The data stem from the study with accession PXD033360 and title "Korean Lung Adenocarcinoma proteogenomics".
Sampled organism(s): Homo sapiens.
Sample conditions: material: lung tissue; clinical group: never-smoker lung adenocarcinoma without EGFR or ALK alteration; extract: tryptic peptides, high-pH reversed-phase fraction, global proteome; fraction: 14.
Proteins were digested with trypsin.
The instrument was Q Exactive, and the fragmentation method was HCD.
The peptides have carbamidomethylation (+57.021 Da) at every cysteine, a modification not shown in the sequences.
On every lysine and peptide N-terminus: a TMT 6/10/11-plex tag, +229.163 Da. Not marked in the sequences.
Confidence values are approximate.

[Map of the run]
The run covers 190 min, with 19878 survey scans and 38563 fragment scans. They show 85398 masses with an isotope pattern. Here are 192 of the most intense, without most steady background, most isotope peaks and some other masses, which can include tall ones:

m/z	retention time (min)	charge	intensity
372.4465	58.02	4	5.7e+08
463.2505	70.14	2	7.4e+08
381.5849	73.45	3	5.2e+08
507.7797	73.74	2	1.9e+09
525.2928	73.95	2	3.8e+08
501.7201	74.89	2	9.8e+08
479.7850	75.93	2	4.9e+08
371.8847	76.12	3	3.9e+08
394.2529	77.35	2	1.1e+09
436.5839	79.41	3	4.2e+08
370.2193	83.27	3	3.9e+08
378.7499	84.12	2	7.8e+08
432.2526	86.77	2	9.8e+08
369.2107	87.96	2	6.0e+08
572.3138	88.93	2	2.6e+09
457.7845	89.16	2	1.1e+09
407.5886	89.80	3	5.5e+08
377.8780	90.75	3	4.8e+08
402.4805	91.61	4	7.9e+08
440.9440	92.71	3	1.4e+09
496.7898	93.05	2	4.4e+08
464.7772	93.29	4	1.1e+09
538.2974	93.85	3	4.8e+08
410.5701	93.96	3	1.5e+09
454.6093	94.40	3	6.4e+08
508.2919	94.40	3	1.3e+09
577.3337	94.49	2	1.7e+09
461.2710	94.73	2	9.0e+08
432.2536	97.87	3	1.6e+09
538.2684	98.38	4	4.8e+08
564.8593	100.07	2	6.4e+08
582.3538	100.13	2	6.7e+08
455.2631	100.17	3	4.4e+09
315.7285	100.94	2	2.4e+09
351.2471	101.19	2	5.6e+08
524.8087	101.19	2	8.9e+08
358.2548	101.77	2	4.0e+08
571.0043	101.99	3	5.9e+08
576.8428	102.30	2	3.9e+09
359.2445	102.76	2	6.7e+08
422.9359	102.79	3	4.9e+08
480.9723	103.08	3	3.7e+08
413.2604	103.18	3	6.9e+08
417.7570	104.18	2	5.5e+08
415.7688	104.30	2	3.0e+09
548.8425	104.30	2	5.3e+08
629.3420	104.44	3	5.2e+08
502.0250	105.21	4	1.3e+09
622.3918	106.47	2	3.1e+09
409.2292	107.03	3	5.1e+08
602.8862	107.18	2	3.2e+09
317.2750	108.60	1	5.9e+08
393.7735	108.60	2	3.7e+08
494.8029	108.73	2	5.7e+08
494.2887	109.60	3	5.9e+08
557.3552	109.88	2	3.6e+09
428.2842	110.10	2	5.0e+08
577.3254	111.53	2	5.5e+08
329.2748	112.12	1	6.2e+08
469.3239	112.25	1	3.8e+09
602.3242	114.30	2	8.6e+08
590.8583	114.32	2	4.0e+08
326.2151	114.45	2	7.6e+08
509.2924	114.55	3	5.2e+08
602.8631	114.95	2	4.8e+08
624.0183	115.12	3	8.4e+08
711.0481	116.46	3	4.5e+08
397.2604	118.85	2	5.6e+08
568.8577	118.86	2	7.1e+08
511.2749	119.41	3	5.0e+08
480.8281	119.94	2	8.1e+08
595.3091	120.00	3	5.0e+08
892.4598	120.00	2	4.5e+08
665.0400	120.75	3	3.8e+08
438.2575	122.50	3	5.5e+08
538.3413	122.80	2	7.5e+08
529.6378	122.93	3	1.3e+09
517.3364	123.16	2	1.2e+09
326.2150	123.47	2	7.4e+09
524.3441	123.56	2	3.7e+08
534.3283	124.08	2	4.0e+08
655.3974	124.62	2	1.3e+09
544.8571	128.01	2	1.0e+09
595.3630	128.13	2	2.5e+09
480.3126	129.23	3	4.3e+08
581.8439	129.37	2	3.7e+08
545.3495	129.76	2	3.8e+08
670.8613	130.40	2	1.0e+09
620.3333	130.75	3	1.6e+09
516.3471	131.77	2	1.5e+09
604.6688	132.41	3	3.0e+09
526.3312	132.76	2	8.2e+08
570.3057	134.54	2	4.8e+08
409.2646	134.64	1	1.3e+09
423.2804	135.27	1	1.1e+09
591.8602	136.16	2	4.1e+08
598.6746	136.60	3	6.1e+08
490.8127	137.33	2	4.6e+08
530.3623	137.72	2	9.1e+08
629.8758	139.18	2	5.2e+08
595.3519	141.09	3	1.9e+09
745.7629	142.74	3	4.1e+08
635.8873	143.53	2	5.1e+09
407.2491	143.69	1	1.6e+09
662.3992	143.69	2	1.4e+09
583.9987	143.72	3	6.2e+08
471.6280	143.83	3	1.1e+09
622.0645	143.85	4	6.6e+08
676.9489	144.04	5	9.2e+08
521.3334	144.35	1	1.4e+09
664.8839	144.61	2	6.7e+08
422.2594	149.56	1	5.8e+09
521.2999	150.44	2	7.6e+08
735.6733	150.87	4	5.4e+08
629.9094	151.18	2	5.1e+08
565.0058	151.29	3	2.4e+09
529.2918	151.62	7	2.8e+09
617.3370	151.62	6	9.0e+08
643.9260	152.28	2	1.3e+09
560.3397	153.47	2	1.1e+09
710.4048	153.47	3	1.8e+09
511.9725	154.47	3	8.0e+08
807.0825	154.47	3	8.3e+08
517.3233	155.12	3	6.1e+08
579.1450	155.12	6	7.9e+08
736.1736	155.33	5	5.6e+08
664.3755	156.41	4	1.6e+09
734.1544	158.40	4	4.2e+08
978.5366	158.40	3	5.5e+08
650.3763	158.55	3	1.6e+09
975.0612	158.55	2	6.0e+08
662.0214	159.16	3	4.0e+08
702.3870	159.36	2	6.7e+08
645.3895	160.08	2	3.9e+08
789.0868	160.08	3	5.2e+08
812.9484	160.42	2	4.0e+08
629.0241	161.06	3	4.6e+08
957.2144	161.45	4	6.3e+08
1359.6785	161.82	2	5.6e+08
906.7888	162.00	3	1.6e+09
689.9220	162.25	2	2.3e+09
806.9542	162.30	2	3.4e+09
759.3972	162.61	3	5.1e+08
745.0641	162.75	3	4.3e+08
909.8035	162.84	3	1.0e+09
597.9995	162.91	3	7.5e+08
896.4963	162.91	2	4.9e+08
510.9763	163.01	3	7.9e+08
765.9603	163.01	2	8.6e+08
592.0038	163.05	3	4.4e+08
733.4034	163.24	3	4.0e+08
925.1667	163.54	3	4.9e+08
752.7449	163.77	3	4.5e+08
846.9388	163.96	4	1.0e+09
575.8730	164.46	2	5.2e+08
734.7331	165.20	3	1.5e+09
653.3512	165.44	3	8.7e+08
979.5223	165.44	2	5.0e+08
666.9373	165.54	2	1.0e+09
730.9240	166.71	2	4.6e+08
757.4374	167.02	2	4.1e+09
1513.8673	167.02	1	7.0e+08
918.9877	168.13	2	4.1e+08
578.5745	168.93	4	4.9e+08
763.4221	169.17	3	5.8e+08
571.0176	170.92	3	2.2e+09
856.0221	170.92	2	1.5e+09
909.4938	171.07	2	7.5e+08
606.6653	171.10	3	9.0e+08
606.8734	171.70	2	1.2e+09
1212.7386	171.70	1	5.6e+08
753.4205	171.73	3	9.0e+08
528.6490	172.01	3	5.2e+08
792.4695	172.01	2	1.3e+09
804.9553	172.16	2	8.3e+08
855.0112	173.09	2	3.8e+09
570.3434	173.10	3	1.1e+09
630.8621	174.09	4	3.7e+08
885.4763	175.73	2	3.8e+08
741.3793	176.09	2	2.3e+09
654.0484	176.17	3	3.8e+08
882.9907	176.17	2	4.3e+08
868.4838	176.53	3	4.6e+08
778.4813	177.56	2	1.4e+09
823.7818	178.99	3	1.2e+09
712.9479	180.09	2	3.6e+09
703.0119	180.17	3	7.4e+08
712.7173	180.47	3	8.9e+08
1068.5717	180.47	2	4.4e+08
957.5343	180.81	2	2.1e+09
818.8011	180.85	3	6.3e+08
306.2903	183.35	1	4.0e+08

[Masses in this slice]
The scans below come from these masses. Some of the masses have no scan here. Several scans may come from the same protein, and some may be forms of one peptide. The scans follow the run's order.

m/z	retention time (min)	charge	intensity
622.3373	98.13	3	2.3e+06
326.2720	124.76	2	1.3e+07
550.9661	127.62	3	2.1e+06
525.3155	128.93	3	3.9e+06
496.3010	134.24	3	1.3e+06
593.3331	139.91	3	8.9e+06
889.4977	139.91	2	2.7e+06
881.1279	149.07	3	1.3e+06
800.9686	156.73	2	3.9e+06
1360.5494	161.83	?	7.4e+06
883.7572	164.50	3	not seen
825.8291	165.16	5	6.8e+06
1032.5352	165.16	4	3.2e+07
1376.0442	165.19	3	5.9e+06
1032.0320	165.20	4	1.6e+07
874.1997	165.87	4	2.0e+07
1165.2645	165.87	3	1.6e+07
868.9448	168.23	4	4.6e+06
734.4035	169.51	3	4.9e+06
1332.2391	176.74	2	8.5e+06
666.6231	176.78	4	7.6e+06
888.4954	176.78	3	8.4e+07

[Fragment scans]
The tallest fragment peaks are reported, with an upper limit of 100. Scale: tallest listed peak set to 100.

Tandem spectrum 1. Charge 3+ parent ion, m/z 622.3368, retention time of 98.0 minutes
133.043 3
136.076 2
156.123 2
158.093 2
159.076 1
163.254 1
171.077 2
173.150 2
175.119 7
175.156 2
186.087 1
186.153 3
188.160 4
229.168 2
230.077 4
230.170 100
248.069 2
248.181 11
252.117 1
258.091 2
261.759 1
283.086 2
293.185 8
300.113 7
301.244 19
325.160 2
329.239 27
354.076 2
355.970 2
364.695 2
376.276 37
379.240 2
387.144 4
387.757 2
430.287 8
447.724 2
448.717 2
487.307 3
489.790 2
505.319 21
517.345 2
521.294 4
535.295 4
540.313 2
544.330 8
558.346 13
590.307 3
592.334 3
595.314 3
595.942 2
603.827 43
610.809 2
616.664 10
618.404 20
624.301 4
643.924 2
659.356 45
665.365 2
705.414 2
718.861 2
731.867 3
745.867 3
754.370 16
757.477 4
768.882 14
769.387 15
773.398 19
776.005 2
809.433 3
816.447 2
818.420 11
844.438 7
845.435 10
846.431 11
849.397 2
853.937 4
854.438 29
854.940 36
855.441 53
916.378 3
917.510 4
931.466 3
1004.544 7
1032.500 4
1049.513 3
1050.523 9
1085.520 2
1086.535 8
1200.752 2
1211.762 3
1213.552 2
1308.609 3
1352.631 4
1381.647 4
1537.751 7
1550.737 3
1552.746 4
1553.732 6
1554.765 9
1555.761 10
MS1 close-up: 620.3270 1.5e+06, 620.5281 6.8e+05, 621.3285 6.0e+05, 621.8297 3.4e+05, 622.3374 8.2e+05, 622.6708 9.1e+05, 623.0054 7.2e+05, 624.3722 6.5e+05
Annotated peaks:
133.043 immonium C(cam)
230.170 tag ion
301.244 a(1)
329.239 b(1)
376.276 y(1)
379.240 y(4)-NH3^2+
387.757 y(4)^2+
430.287 b(2)
487.307 y(2)-H2O
505.319 y(2)
544.330 b(3)
595.314 y(8)-NH3^2+
603.827 y(8)^2+
616.664 precursor-NH3^3+
618.404 y(3)
624.301 b(9)^2+
659.356 b(4)
757.477 y(4)-NH3
768.882 y(11)^2+
769.387 y(11)^2+ isotope
773.398 b(5)
816.447 a(6)
844.438 b(6)
917.510 y(5)-NH3
931.466 b(7)
1004.544 y(6)-NH3
Ranking:
* VTNDNASCRLEK | 99%

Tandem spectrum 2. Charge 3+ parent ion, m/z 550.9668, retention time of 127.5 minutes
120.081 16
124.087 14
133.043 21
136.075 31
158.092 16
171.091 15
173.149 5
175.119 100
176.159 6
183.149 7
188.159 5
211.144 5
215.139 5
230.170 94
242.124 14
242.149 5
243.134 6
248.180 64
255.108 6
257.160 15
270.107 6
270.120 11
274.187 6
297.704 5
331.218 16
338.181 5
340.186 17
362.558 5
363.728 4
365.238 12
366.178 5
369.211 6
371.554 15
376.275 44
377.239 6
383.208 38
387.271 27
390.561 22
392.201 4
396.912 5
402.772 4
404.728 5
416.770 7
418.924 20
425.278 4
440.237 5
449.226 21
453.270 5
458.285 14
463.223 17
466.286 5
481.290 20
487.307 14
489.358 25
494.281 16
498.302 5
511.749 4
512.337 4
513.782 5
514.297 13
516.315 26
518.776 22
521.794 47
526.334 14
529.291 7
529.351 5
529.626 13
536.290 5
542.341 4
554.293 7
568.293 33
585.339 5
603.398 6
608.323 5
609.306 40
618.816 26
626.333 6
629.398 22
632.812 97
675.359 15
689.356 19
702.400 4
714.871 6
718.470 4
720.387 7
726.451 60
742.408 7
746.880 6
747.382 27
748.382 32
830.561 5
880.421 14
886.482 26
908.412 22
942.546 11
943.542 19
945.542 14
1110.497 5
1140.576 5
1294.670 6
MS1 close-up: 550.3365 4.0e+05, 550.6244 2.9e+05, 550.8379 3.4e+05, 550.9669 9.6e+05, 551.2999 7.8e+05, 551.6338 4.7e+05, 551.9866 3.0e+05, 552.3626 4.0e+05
Annotated peaks:
133.043 immonium C(cam)
136.075 immonium Y
158.092 y(1)-NH3
175.119 y(1)
183.149 internal PL-CO
211.144 internal PL
215.139 internal LE-CO
230.170 tag ion
243.134 internal LE
257.160 y(2)-NH3
274.187 y(2)
331.218 b(1)
340.186 internal PLE
363.728 y(6)^2+
383.208 b(4)^2+
387.271 y(3)
453.270 internal PLEL
463.223 b(5)^2+
466.286 a(2)
494.281 b(2)
498.302 y(4)-H2O
511.749 b(6)^2+
516.315 y(4)
521.794 y(8)^2+
568.293 b(7)^2+
609.306 b(3)
629.398 y(5)
632.812 b(8)^2+
689.356 b(9)^2+
726.451 y(6)
748.382 b(4)-NH3
886.482 y(7)
908.412 b(5)-NH3
1140.576 y(9)-NH3
Ranking:
* TYDRCPLELVR | 99%

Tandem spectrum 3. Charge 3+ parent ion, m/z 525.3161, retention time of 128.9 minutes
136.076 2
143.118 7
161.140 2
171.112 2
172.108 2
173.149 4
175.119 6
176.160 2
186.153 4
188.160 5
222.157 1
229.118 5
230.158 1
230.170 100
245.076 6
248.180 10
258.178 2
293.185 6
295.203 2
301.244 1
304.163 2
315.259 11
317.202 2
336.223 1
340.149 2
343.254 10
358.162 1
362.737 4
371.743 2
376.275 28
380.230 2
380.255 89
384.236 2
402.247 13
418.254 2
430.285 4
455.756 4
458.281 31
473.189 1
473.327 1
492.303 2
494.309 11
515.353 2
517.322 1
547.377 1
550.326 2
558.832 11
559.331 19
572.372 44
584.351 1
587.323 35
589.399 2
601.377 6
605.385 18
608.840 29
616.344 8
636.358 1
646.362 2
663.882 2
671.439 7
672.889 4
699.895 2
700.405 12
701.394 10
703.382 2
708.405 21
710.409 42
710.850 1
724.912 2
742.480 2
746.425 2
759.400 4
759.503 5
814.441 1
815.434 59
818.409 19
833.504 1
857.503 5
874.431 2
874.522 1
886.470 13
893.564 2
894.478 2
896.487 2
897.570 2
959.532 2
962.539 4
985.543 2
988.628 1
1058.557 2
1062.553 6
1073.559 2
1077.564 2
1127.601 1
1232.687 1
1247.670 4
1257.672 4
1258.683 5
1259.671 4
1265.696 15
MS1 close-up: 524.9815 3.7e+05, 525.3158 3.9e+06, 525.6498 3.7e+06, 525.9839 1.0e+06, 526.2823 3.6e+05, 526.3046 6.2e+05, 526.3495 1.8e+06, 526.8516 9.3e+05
Annotated peaks:
143.118 internal AV-CO
171.112 internal AV
229.118 internal ID
230.170 tag ion
245.076 internal DE
258.178 y(2)-NH3^2+
295.203 y(3)^2+
315.259 a(1)
336.223 y(4)-NH3^2+
340.149 internal DEI-H2O
343.254 b(1)
358.162 internal DEI
371.743 y(5)-NH3^2+
376.275 y(1)
380.255 y(5)^2+
384.236 internal AVGR
430.285 a(2)
458.281 b(2)
473.189 internal DEID
494.309 y(7)^2+
515.353 y(2)-NH3
558.832 y(8)^2+
559.331 a(3)
572.372 y(3)-NH3
587.323 b(3)
589.399 y(3)
616.344 y(9)^2+
671.439 y(4)-NH3
700.405 b(4)
742.480 y(5)-NH3
759.503 y(5)
815.434 b(5)
857.503 y(6)-NH3
874.522 y(6)
886.470 b(6)
985.543 b(7)
Ranking:
* IDEIDAVGRK | 99%

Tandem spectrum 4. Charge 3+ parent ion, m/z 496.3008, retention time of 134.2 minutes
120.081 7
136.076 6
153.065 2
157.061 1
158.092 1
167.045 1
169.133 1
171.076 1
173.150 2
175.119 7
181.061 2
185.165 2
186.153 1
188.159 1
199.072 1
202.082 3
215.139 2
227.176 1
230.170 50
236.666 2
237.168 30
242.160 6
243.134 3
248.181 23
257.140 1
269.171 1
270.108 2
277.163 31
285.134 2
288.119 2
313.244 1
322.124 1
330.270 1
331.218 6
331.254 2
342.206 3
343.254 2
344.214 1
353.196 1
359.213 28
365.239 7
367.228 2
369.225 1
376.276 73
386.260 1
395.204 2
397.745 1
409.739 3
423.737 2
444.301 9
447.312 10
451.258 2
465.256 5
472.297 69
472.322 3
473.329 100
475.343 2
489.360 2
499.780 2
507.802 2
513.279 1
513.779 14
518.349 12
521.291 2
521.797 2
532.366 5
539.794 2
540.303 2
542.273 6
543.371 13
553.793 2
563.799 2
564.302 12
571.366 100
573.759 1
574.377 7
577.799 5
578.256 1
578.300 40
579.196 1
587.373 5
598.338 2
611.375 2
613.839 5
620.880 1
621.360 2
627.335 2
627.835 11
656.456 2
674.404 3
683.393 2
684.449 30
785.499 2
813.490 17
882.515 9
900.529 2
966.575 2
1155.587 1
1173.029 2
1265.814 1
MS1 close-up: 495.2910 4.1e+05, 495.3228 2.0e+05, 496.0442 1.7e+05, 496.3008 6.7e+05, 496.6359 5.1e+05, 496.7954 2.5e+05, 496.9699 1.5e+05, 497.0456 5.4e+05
Annotated peaks:
202.082 internal SN
215.139 internal LE-CO
230.170 tag ion
237.168 y(2)^2+
243.134 internal LE
331.218 a(1)
359.213 b(1)
376.276 y(1)
444.301 a(2)
472.297 b(2)
473.329 y(2)
543.371 a(3)
571.366 b(3)
587.373 y(3)
656.456 a(4)
674.404 y(4)
684.449 b(4)
785.499 a(5)
813.490 b(5)
882.515 b(6)-H2O
900.529 b(6)
Ranking:
* ELVLESNPK | 99%

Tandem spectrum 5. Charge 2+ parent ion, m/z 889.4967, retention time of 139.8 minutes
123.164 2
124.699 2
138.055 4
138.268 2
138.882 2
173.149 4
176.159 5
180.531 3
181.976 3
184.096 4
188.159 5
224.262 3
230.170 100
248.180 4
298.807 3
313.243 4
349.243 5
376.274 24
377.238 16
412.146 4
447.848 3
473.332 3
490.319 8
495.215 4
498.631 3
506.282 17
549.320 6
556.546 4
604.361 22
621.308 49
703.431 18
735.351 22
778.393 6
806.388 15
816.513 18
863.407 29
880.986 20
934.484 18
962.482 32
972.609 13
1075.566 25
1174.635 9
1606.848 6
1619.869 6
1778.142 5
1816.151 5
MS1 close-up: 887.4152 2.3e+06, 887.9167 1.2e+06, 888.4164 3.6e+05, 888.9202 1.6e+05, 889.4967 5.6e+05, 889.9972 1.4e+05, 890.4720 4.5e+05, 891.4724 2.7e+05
Annotated peaks:
230.170 tag ion
349.243 a(1)
376.274 y(1)
377.238 b(1)
490.319 y(2)
506.282 b(2)
604.361 y(3)
621.308 b(3)
703.431 y(4)
735.351 b(4)
778.393 a(5)
806.388 b(5)
816.513 y(5)
863.407 b(6)
880.986 precursor-NH3^2+
934.484 a(7)
962.482 b(7)
972.609 y(7)
1075.566 b(8)
1174.635 b(9)
Ranking:
* FEDNAGVIVNNK | 99%

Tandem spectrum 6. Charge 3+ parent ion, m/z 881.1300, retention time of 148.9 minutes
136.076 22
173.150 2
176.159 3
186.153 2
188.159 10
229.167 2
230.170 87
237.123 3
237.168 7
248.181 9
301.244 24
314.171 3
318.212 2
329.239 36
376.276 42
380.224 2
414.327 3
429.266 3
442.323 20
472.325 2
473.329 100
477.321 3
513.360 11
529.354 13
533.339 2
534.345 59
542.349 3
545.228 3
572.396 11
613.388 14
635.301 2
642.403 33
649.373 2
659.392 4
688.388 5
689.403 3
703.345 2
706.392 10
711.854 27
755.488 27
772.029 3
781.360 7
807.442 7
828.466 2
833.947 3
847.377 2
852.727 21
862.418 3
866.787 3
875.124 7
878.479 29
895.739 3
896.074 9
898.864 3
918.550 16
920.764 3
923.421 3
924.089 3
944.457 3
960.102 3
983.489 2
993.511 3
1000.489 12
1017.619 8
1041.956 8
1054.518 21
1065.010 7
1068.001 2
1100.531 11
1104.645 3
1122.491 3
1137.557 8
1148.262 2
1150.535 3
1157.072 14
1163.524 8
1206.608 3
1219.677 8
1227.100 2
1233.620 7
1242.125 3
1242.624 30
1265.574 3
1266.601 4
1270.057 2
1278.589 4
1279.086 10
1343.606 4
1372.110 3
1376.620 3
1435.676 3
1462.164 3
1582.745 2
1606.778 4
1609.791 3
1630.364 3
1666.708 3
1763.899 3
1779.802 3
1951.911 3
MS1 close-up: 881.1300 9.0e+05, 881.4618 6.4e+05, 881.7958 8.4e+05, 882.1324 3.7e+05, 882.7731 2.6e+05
Annotated peaks:
136.076 immonium Y
230.170 tag ion
301.244 a(1)
314.171 internal LAE
329.239 b(1)
376.276 y(1)
414.327 a(2)
442.323 b(2)
477.321 y(2)
513.360 b(3)
534.345 y(3)
642.403 b(4)
649.373 y(4)
688.388 b(10)^2+
703.345 y(12)-NH3^2+
706.392 y(5)
711.854 y(12)^2+
755.488 b(5)
807.442 y(6)
862.418 y(15)^2+
875.124 precursor-H2O^3+
878.479 y(7)
918.550 b(6)
993.511 y(8)
1000.489 y(17)^2+
1017.619 b(7)
1054.518 b(18)^2+
1065.010 y(18)^2+
1100.531 y(19)^2+
1104.645 b(8)
1137.557 y(10)
1157.072 y(20)^2+
1219.677 b(9)
1266.601 y(11)
1763.899 b(14)
Ranking:
* VLAELYVSDREGSDATGDGTK | 99%

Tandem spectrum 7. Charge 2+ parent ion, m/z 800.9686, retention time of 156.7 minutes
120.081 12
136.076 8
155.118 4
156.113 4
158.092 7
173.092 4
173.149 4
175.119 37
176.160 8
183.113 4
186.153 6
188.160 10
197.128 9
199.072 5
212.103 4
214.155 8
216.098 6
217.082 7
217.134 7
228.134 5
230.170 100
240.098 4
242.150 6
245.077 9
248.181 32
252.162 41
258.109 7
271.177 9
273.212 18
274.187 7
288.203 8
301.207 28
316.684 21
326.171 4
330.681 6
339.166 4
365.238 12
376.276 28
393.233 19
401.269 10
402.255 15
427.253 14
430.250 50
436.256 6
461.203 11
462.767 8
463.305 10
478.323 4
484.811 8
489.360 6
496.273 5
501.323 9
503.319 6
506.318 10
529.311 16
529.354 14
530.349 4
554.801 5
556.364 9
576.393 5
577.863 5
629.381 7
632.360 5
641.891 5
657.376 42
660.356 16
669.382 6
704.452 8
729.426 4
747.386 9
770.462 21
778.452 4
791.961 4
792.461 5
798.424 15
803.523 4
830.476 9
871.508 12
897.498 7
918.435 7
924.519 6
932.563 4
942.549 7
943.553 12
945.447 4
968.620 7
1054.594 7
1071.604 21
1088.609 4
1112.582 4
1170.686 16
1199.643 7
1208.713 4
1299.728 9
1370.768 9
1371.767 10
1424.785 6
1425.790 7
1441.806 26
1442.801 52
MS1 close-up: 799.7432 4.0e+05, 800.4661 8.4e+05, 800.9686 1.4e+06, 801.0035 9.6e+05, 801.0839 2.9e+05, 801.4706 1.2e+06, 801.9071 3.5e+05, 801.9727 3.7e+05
Annotated peaks:
136.076 immonium Y
230.170 tag ion
365.238 a(1)
376.276 y(1)
393.233 b(1)
478.323 a(2)
489.360 y(2)
506.318 b(2)
669.382 b(3)
704.452 y(4)
791.961 precursor-H2O^2+
792.461 precursor-NH3^2+
798.424 b(4)
803.523 y(5)
897.498 b(5)
932.563 y(6)
1112.582 b(7)
1208.713 y(8)
Ranking:
* YLYEVSQLK | 80%
* something else | 20%

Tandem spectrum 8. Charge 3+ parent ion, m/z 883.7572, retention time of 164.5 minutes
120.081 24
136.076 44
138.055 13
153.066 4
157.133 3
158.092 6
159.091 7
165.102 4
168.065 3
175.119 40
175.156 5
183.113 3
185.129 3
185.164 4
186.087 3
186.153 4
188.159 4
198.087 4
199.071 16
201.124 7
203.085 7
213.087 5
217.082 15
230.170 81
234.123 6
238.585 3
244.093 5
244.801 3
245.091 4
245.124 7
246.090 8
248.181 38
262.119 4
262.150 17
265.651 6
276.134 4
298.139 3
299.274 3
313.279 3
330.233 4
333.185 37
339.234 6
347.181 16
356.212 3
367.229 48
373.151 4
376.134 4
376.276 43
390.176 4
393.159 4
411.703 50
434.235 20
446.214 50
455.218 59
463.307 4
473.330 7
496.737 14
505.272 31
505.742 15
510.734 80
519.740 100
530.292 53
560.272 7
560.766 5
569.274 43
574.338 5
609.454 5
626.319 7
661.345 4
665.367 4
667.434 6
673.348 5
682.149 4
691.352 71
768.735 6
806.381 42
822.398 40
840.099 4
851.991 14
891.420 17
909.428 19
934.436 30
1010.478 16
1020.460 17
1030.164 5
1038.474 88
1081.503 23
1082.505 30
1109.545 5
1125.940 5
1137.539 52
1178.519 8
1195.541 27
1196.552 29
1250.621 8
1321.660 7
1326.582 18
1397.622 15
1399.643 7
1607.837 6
Annotated peaks:
120.081 immonium F
136.076 immonium Y
157.133 internal LA-CO
158.092 y(1)-NH3
159.091 immonium W
175.119 y(1)
185.129 internal LA
199.071 internal ES-H2O
203.085 internal AM
217.082 internal ES
230.170 tag ion
234.123 internal NF-CO
244.093 internal QD
245.124 y(2)-NH3
246.090 internal MN
262.119 internal NF
262.150 y(2)
265.651 b(2)^2+
276.134 internal FQ
333.185 y(3)
339.234 a(1)
347.181 b(3)^2+
367.229 b(1)
373.151 internal DWA
390.176 internal NFQ
393.159 internal MNF
411.703 b(4)^2+
434.235 y(4)
446.214 b(5)-H2O^2+
455.218 b(5)^2+
505.272 y(5)
510.734 b(6)-H2O^2+
519.740 b(6)^2+
530.292 b(2)
560.272 b(7)-H2O^2+
569.274 b(7)^2+
665.367 a(3)
691.352 y(6)
806.381 y(7)
822.398 b(4)
891.420 b(5)-H2O
909.428 b(5)
934.436 y(8)
1010.478 a(6)
1020.460 b(6)-H2O
1038.474 b(6)
1081.503 y(9)
1082.505 y(9) isotope
1109.545 a(7)
1137.539 b(7)
1178.519 y(10)-NH3
1195.541 y(10)
1196.552 y(10) isotope
1250.621 b(8)
1321.660 b(9)
1326.582 y(11)
1397.622 y(12)
Ranking:
* HYYESEVLAMNFQDWATASR picked at isotope +2 | 99%

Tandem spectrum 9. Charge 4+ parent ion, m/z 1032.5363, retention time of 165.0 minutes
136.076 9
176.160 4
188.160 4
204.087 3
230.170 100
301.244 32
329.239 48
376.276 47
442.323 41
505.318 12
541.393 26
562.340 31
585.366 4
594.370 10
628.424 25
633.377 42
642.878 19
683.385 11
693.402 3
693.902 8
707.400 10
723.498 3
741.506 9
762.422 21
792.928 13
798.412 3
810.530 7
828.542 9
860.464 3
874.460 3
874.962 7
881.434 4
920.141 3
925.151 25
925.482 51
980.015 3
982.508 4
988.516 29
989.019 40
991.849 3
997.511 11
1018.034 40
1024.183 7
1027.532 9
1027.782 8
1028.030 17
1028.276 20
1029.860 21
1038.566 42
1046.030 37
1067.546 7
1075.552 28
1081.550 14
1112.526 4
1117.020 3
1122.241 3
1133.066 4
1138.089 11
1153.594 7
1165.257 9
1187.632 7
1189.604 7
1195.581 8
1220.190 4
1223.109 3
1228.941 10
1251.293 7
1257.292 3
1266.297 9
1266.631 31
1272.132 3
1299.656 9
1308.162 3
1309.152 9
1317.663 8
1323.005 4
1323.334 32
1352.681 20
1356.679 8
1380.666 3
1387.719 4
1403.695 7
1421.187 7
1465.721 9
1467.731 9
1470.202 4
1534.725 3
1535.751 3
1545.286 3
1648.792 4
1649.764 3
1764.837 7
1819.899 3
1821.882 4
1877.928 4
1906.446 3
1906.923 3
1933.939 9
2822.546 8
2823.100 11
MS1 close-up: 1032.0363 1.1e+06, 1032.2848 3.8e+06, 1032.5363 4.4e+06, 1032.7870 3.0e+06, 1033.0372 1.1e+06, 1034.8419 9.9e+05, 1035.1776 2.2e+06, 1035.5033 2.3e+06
Annotated peaks:
136.076 immonium Y
230.170 tag ion
301.244 a(1)
329.239 b(1)
376.276 y(1)
442.323 b(2)
505.318 y(2)
541.393 b(3)
562.340 y(3)
585.366 b(10)^2+
628.424 b(4)
633.377 y(4)
642.878 b(11)^2+
707.400 b(12)^2+
723.498 b(5)-H2O
741.506 b(5)
762.422 y(5)
792.928 b(14)^2+
810.530 b(6)-H2O
828.542 b(6)
874.460 b(15)^2+
874.962 b(15)^2+ isotope
925.151 b(24)^3+
925.482 y(6)
980.015 b(17)-NH3^2+
982.508 y(15)^2+
988.516 b(17)^2+
989.019 b(17)^2+ isotope
1018.034 y(16)^2+
1027.532 precursor-H2O^4+
1027.782 precursor-NH3^4+
1028.030 precursor-NH3^4+ isotope
1028.276 precursor-NH3^4+ 2nd isotope
1029.860 b(27)^3+
1038.566 y(7)
1046.030 b(18)^2+
1067.546 b(28)^3+
1075.552 y(17)^2+
1081.550 b(19)^2+
1133.066 y(18)^2+
1138.089 b(20)^2+
1153.594 y(8)
1187.632 b(21)^2+
1189.604 y(19)^2+
1195.581 y(31)^3+
1266.297 y(33)^3+
1266.631 y(33)^3+ isotope
1352.681 y(10)
1356.679 y(22)^2+
1421.187 y(23)^2+
1467.731 y(11)
1470.202 y(24)-NH3^2+
1535.751 b(27)-NH3^2+
Ranking:
* VLVSLSAGGRDEGNYLDDALVRQDAQDLYEAGEK picked at isotope +2 | 99%

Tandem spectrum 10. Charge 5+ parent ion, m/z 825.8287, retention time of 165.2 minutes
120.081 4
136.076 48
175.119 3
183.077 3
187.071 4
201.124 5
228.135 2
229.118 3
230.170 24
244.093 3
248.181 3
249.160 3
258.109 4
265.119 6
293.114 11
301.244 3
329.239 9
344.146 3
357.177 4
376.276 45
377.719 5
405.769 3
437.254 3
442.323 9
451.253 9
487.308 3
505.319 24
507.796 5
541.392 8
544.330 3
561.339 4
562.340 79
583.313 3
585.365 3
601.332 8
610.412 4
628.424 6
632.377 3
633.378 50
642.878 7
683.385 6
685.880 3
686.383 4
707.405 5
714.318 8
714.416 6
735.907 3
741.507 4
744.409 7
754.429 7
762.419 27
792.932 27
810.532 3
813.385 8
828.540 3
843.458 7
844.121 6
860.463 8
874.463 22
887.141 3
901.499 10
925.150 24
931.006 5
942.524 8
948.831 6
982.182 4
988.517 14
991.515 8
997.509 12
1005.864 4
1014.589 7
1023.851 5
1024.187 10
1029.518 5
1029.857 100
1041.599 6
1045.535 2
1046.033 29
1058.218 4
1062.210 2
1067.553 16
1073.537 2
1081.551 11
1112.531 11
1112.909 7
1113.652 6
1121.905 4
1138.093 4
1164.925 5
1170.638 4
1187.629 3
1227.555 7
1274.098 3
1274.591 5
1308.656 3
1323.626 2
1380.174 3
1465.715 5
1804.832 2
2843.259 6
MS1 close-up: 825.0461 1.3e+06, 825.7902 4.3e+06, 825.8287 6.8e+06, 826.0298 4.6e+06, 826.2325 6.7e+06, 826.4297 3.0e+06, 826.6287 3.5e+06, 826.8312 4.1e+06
Annotated peaks:
136.076 immonium Y
187.071 internal EG
201.124 internal SL
229.118 internal LD
230.170 tag ion
244.093 internal QD
258.109 internal EAG
265.119 internal YE-CO
293.114 internal YE
301.244 a(1)
329.239 b(1)
344.146 internal LDD
357.177 internal QDL
376.276 y(1)
442.323 b(2)
487.308 y(2)-H2O
505.319 y(2)
541.392 b(3)
544.330 y(3)-H2O
562.340 y(3)
585.365 b(10)^2+
610.412 b(4)-H2O
628.424 b(4)
633.378 y(4)
642.878 b(11)^2+
707.405 b(12)^2+
735.907 b(13)^2+
741.507 b(5)
744.409 y(5)-H2O
762.419 y(5)
792.932 b(14)^2+
810.532 b(6)-H2O
828.540 b(6)
844.121 b(22)^3+
874.463 b(15)^2+
925.150 b(24)^3+
931.006 b(16)^2+
948.831 b(25)^3+
988.517 b(17)^2+
991.515 b(26)^3+
1029.857 b(27)^3+
1046.033 b(18)^2+
1067.553 b(28)^3+
1081.551 b(19)^2+
1121.905 b(29)^3+
1138.093 b(20)^2+
1164.925 b(30)^3+
1187.629 b(21)^2+
Ranking:
* VLVSLSAGGRDEGNYLDDALVRQDAQDLYEAGEK | 99%

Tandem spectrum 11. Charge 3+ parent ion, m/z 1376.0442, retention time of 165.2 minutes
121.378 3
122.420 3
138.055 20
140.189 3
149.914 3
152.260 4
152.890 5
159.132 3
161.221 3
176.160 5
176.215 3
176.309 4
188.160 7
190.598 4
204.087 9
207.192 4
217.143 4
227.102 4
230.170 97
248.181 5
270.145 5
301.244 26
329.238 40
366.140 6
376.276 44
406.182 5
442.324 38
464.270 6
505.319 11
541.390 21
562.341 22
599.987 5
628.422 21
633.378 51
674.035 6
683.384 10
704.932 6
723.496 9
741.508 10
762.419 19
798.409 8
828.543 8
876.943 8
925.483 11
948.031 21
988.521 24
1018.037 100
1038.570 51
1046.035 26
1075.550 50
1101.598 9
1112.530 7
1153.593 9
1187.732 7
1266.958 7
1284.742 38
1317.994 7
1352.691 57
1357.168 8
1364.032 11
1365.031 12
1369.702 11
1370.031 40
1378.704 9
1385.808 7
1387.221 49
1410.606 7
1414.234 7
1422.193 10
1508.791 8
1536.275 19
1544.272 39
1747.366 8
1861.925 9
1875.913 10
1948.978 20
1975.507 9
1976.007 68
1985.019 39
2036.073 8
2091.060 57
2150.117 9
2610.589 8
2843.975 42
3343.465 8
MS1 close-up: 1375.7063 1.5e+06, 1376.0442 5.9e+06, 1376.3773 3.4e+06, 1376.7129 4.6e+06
Annotated peaks:
230.170 tag ion
301.244 a(1)
329.238 b(1)
376.276 y(1)
442.324 b(2)
505.319 y(2)
541.390 b(3)
562.341 y(3)
628.422 b(4)
633.378 y(4)
723.496 b(5)-H2O
741.508 b(5)
762.419 y(5)
828.543 b(6)
925.483 y(6)
988.521 b(17)^2+
1018.037 y(16)^2+
1038.570 y(7)
1046.035 b(18)^2+
1075.550 y(17)^2+
1153.593 y(8)
1284.742 b(11)
1352.691 y(10)
1369.702 precursor-H2O^3+
1370.031 precursor-NH3^3+
1378.704 b(24)-NH3^2+
1387.221 b(24)^2+
1414.234 b(25)-NH3^2+
1544.272 b(27)^2+
2091.060 b(18)
Ranking:
* VLVSLSAGGRDEGNYLDDALVRQDAQDLYEAGEK picked at isotope +1 | 99%

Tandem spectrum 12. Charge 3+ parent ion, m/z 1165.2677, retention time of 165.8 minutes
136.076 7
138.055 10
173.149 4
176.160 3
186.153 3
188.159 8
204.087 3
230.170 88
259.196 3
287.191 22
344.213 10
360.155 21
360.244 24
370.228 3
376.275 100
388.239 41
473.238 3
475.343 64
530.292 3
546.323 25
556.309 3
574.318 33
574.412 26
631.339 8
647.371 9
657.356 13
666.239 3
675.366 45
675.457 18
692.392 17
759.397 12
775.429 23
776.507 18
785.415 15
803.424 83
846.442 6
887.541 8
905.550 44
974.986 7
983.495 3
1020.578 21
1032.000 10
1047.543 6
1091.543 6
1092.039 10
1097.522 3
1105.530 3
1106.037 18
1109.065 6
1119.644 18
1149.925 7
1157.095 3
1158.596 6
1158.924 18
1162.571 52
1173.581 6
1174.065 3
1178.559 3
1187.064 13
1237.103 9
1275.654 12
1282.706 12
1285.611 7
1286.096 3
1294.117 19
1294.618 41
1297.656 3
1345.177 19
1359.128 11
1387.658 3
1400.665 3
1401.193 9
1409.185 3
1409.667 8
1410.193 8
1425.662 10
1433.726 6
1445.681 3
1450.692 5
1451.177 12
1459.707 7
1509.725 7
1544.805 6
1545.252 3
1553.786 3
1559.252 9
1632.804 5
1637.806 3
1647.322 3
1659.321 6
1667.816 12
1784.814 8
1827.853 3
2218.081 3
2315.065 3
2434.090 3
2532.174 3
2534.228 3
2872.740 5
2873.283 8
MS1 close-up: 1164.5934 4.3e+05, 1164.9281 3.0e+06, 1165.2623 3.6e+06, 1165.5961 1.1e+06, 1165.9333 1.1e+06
Annotated peaks:
136.076 immonium Y
230.170 tag ion
259.196 a(1)
287.191 b(1)
360.155 internal PFD
360.244 a(2)
370.228 b(2)-H2O
376.275 y(1)
388.239 b(2)
473.238 internal PFDL
475.343 y(2)
546.323 a(3)
556.309 b(3)-H2O
574.318 b(3)
574.412 y(3)
647.371 a(4)
657.356 b(4)-H2O
675.366 b(4)
675.457 y(4)
775.429 a(5)
776.507 y(5)
785.415 b(5)-H2O
803.424 b(5)
887.541 y(6)-H2O
905.550 y(6)
974.986 b(15)^2+
1020.578 y(7)
1032.000 b(16)^2+
1047.543 b(7)
1105.530 b(17)^2+
1106.037 b(17)^2+ isotope
1109.065 y(17)^2+
1119.644 y(8)
1157.095 y(18)-NH3^2+
1158.596 precursor-H2O^3+
1158.924 precursor-NH3^3+
1162.571 b(8)
1178.559 b(18)-NH3^2+
1187.064 b(18)^2+
1275.654 b(9)
1282.706 y(9)
1285.611 b(20)-NH3^2+
1294.117 b(20)^2+
1294.618 b(20)^2+ isotope
1345.177 y(21)^2+
1433.726 b(11)
1450.692 b(23)-H2O^2+
1451.177 b(23)-NH3^2+
Ranking:
* GTWTQPFDLASTREENFYVDETTVVK picked at isotope +2 | 99%

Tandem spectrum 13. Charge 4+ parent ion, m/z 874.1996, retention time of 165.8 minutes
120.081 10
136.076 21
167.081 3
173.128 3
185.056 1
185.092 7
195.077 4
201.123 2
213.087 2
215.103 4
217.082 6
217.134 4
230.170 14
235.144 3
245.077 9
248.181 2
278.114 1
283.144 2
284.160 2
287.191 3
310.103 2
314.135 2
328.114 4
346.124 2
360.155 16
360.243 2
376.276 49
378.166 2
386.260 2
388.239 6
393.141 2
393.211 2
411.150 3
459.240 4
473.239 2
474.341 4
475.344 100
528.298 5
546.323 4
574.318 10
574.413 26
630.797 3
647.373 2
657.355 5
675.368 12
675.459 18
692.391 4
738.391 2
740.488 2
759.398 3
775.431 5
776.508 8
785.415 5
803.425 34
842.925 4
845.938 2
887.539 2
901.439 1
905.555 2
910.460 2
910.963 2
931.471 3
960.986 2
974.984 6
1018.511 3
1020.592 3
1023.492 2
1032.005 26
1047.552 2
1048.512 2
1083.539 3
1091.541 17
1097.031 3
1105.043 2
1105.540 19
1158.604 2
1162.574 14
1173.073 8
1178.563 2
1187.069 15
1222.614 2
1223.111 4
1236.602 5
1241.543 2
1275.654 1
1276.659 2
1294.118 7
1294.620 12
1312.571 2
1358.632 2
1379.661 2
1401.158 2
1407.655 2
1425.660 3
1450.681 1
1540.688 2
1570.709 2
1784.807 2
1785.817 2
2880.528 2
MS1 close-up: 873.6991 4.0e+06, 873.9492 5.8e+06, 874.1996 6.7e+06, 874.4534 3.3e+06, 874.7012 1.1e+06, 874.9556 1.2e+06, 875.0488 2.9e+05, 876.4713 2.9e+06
Annotated peaks:
120.081 immonium F
136.076 immonium Y
173.128 internal TV-CO
201.123 internal TV
215.103 internal VD
217.082 internal DE-CO
230.170 tag ion
245.077 internal DE
287.191 b(1)
328.114 internal DET-H2O
346.124 internal DET
360.155 internal PFD
360.243 a(2)
376.276 y(1)
378.166 internal YVD
388.239 b(2)
473.239 internal PFDL
475.344 y(2)
546.323 a(3)
574.318 b(3)
574.413 y(3)
647.373 a(4)
657.355 b(4)-H2O
675.368 b(4)
675.459 y(4)
775.431 a(5)
776.508 y(5)
785.415 b(5)-H2O
803.425 b(5)
845.938 b(13)^2+
887.539 y(6)-H2O
905.555 y(6)
910.460 b(14)^2+
910.963 b(14)^2+ isotope
974.984 b(15)^2+
1023.492 b(16)-NH3^2+
1032.005 b(16)^2+
1047.552 b(7)
1097.031 b(17)-NH3^2+
1105.540 b(17)^2+
1162.574 b(8)
1178.563 b(18)-NH3^2+
1187.069 b(18)^2+
1223.111 y(19)^2+
1236.602 b(19)^2+
1275.654 b(9)
1276.659 b(9) isotope
1294.118 b(20)^2+
1294.620 b(20)^2+ isotope
1358.632 b(21)^2+
1450.681 b(23)-H2O^2+
Ranking:
* GTWTQPFDLASTREENFYVDETTVVK picked at isotope +2 | 99%

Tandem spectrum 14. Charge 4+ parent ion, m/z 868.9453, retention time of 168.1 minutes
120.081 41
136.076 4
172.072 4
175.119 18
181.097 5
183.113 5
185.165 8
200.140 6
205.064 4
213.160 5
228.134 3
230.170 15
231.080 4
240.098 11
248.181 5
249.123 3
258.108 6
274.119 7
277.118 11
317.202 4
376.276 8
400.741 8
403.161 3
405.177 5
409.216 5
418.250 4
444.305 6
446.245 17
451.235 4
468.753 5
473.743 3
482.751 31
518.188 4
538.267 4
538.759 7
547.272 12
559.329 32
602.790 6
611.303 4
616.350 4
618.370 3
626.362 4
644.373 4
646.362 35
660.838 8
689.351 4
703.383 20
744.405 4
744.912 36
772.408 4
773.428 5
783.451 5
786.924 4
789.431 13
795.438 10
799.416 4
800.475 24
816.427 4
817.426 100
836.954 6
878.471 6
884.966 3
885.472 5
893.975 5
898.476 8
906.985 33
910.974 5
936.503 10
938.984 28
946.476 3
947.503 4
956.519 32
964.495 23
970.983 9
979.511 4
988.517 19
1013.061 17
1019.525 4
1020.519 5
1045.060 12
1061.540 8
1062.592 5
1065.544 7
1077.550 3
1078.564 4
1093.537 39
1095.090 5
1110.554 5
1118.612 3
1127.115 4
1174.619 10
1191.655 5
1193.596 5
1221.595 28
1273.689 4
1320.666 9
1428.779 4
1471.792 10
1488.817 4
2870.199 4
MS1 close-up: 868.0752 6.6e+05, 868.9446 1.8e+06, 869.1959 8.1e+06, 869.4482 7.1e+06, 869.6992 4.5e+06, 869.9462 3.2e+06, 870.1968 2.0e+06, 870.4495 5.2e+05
Annotated peaks:
120.081 immonium F
136.076 immonium Y
172.072 internal GN
175.119 y(1)
185.165 internal VI-CO
200.140 internal QV-CO
205.064 internal GM[+15.9949]
213.160 internal VI
228.134 internal QV
230.170 tag ion
240.098 internal EQ-H2O
249.123 internal FE-CO
258.108 internal EQ
277.118 internal FE
317.202 b(1)
400.741 y(6)^2+
405.177 internal FEQ
418.250 a(2)
444.305 y(3)
446.245 b(2)
559.329 b(3)
618.370 a(4)
646.362 b(4)
689.351 internal PTVLYD
703.383 b(5)
744.912 y(12)^2+
783.451 y(6)-NH3
786.924 y(13)-NH3^2+
789.431 a(6)
795.438 y(13)^2+
799.416 b(6)-H2O
800.475 y(6)
817.426 b(6)
898.476 y(7)-NH3
936.503 a(7)
938.984 y(16)-CH4SO^2+
946.476 b(7)-H2O
964.495 b(7)
970.983 y(16)^2+
988.517 y(17)-CH4SO^2+
1020.519 y(17)^2+
1061.540 y(8)-NH3
1065.544 a(8)
1078.564 y(8)
1093.537 b(8)
1174.619 y(9)-NH3
1191.655 y(9)
1193.596 a(9)
1221.595 b(9)
1273.689 y(10)-NH3
1320.666 b(10)
1471.792 y(12)-NH3
1488.817 y(12)
Ranking:
* SELSGNFEQVIVGM[+15.9949]M[+15.9949]TPTVLYDVQELRR | 99%

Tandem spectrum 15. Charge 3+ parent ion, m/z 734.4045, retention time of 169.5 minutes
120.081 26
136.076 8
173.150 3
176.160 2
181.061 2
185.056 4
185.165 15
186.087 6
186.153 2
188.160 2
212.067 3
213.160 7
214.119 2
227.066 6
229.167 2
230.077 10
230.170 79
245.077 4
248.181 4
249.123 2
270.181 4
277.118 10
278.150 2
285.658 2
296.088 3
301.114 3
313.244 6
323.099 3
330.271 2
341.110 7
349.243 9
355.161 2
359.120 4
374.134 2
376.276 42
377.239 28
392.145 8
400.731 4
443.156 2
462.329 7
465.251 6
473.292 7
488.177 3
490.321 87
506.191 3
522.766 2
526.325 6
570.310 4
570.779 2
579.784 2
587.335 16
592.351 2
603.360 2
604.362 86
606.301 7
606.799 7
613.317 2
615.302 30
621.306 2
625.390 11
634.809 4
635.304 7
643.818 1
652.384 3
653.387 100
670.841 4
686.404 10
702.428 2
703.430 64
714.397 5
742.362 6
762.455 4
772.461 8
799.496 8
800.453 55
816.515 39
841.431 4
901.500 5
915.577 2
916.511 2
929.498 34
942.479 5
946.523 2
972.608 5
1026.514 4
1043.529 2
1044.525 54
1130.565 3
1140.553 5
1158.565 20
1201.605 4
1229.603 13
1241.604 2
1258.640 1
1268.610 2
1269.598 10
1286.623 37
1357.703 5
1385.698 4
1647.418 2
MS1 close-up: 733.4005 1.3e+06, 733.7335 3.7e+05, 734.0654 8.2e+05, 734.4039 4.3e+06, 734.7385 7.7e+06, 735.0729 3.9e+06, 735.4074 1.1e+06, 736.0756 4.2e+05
Compared with scan 5, the neutral mass is about 423.21 Da heavier. Shared peaks include that scan's b(1), y(1), y(3), y(4), y(5) and y(7). Moved by the same mass: scan 5's b(2) to 929.498 (b(5) here), b(3) to 1044.525 (b(6) here), b(4) to 1158.565 (b(7) here), b(5) to 1229.603 (b(8) here), b(6) to 1286.623 (b(9) here).
Annotated peaks:
120.081 immonium F
136.076 immonium Y
185.165 internal VI-CO
186.087 internal NA
213.160 internal VI
214.119 internal VN
227.066 internal ED-H2O
230.077 internal DN
230.170 tag ion
245.077 internal ED
249.123 internal FE-CO
270.181 internal GVI
277.118 internal FE
301.114 internal DNA
341.110 internal EDN-H2O
349.243 a(1)
359.120 internal EDN
374.134 internal FED-H2O
376.276 y(1)
377.239 b(1)
392.145 internal FED
462.329 a(2)
473.292 y(2)-NH3
490.321 b(2)
506.191 internal FEDN
587.335 y(3)-NH3
604.362 y(3)
625.390 a(3)
653.387 b(3)
686.404 y(4)-NH3
703.430 y(4)
772.461 a(4)
800.453 b(4)
816.515 y(5)
901.500 a(5)
915.577 y(6)
929.498 b(5)
972.608 y(7)
1026.514 b(6)-H2O
1044.525 b(6)
1130.565 a(7)
1140.553 b(7)-H2O
1158.565 b(7)
1201.605 a(8)
1229.603 b(8)
1268.610 b(9)-H2O
1269.598 b(9)-NH3
1286.623 b(9)
1357.703 a(10)
1385.698 b(10)
Ranking:
* FLYFEDNAGVIVNNK | 99%

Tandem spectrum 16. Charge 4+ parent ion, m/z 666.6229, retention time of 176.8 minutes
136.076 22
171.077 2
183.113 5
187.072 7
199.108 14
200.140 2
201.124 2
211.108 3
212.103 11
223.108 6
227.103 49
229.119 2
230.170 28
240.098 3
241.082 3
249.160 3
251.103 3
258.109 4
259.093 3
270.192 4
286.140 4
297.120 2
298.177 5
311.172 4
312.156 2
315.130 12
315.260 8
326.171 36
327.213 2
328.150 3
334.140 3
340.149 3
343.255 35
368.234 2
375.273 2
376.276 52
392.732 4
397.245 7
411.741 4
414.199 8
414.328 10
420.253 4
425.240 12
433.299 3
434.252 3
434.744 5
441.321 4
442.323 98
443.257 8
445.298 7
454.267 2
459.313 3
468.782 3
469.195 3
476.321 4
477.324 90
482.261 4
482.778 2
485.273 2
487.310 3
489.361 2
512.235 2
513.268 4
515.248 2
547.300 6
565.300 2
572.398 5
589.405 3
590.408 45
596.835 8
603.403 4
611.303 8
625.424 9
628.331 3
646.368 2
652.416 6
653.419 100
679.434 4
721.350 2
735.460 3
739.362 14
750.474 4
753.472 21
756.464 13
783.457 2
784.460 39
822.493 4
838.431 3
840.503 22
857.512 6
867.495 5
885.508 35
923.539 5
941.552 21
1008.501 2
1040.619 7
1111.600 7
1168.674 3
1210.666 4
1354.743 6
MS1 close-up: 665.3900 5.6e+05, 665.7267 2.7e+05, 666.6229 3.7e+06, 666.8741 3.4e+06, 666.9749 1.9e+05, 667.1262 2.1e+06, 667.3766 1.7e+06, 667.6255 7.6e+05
Annotated peaks:
136.076 immonium Y
183.113 internal VT-H2O
187.072 internal GE
199.108 internal TP
201.124 internal VT
211.108 internal EV-H2O
212.103 internal PN
223.108 internal SY-CO
227.103 internal PE
229.119 internal EV
230.170 tag ion
240.098 internal EQ-H2O
251.103 internal SY
258.109 internal EQ
286.140 internal VGE
297.120 internal GEQ-H2O
311.172 internal VPN
315.130 internal GEQ
315.260 a(1)
326.171 internal PEV
328.150 internal TPE
343.255 b(1)
368.234 y(4)-H2O^2+
376.276 y(1)
414.199 internal VGEQ
414.328 a(2)
425.240 internal PEVV
442.323 b(2)
459.313 y(2)-H2O
477.324 y(2)
482.261 internal PEVVG
572.398 y(3)-H2O
590.408 y(3)
611.303 internal PEVVGE
625.424 a(4)
653.419 b(4)
735.460 y(4)-H2O
753.472 y(4)
756.464 a(5)
784.460 b(5)
822.493 y(5)-H2O
840.503 y(5)
857.512 a(6)
867.495 b(6)-H2O
885.508 b(6)
923.539 y(6)-H2O
941.552 y(6)
1040.619 y(7)
1111.600 b(8)
1168.674 y(8)
1210.666 b(9)
1354.743 y(10)
Ranking:
* LVPNMTPEVVGEQVTSYLTK | 99%

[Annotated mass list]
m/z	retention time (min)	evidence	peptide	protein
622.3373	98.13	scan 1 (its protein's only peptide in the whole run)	VTNDNASCRLEK	CCN2 (rests on one peptide)
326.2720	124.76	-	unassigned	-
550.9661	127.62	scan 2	TYDRCPLELVR	STAT5A
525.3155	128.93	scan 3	IDEIDAVGRK	AFG3L2
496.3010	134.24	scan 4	ELVLESNPK	ERCC4
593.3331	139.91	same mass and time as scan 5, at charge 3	FEDNAGVIVNNK	RPL23
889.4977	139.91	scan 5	FEDNAGVIVNNK	RPL23
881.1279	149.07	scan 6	VLAELYVSDREGSDATGDGTK	NARS1
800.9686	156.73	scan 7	YLYEVSQLK (uncertain)	CNDP2, if the peptide is right
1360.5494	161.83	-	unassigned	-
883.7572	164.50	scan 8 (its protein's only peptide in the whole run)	HYYESEVLAMNFQDWATASR picked at isotope +2	SERPINA6 (rests on one peptide)
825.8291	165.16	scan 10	VLVSLSAGGRDEGNYLDDALVRQDAQDLYEAGEK	ANXA4
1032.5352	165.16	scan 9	VLVSLSAGGRDEGNYLDDALVRQDAQDLYEAGEK picked at isotope +2	ANXA4
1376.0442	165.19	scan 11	VLVSLSAGGRDEGNYLDDALVRQDAQDLYEAGEK picked at isotope +1	ANXA4
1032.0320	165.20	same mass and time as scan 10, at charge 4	VLVSLSAGGRDEGNYLDDALVRQDAQDLYEAGEK	ANXA4
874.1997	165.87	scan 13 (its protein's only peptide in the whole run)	GTWTQPFDLASTREENFYVDETTVVK picked at isotope +2	SERPINA6 (rests on one peptide)
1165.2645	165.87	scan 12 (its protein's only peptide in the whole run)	GTWTQPFDLASTREENFYVDETTVVK picked at isotope +2	SERPINA6 (rests on one peptide)
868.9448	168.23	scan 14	SELSGNFEQVIVGM[+15.9949]M[+15.9949]TPTVLYDVQELRR	ANXA4
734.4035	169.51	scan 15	FLYFEDNAGVIVNNK	RPL23
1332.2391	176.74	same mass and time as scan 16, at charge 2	LVPNMTPEVVGEQVTSYLTK	CNDP2
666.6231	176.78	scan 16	LVPNMTPEVVGEQVTSYLTK	CNDP2
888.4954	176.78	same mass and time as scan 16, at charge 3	LVPNMTPEVVGEQVTSYLTK	CNDP2

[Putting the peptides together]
- Scans 5 and 15: 2 peptides of Large ribosomal subunit protein uL14 (RPL23, P62829). These scans cover residues 95-109 of its 140 residues.
- Scans 8, 12 and 13: 2 peptides of Corticosteroid-binding globulin (SERPINA6, P08185). These scans cover residues 149-168 and 205-230 of its 405 residues.
- Scans 9, 10, 11 and 14: 2 peptides of Annexin A4 (ANXA4, P09525). These scans cover residues 70-97 and 151-184 of its 319 residues.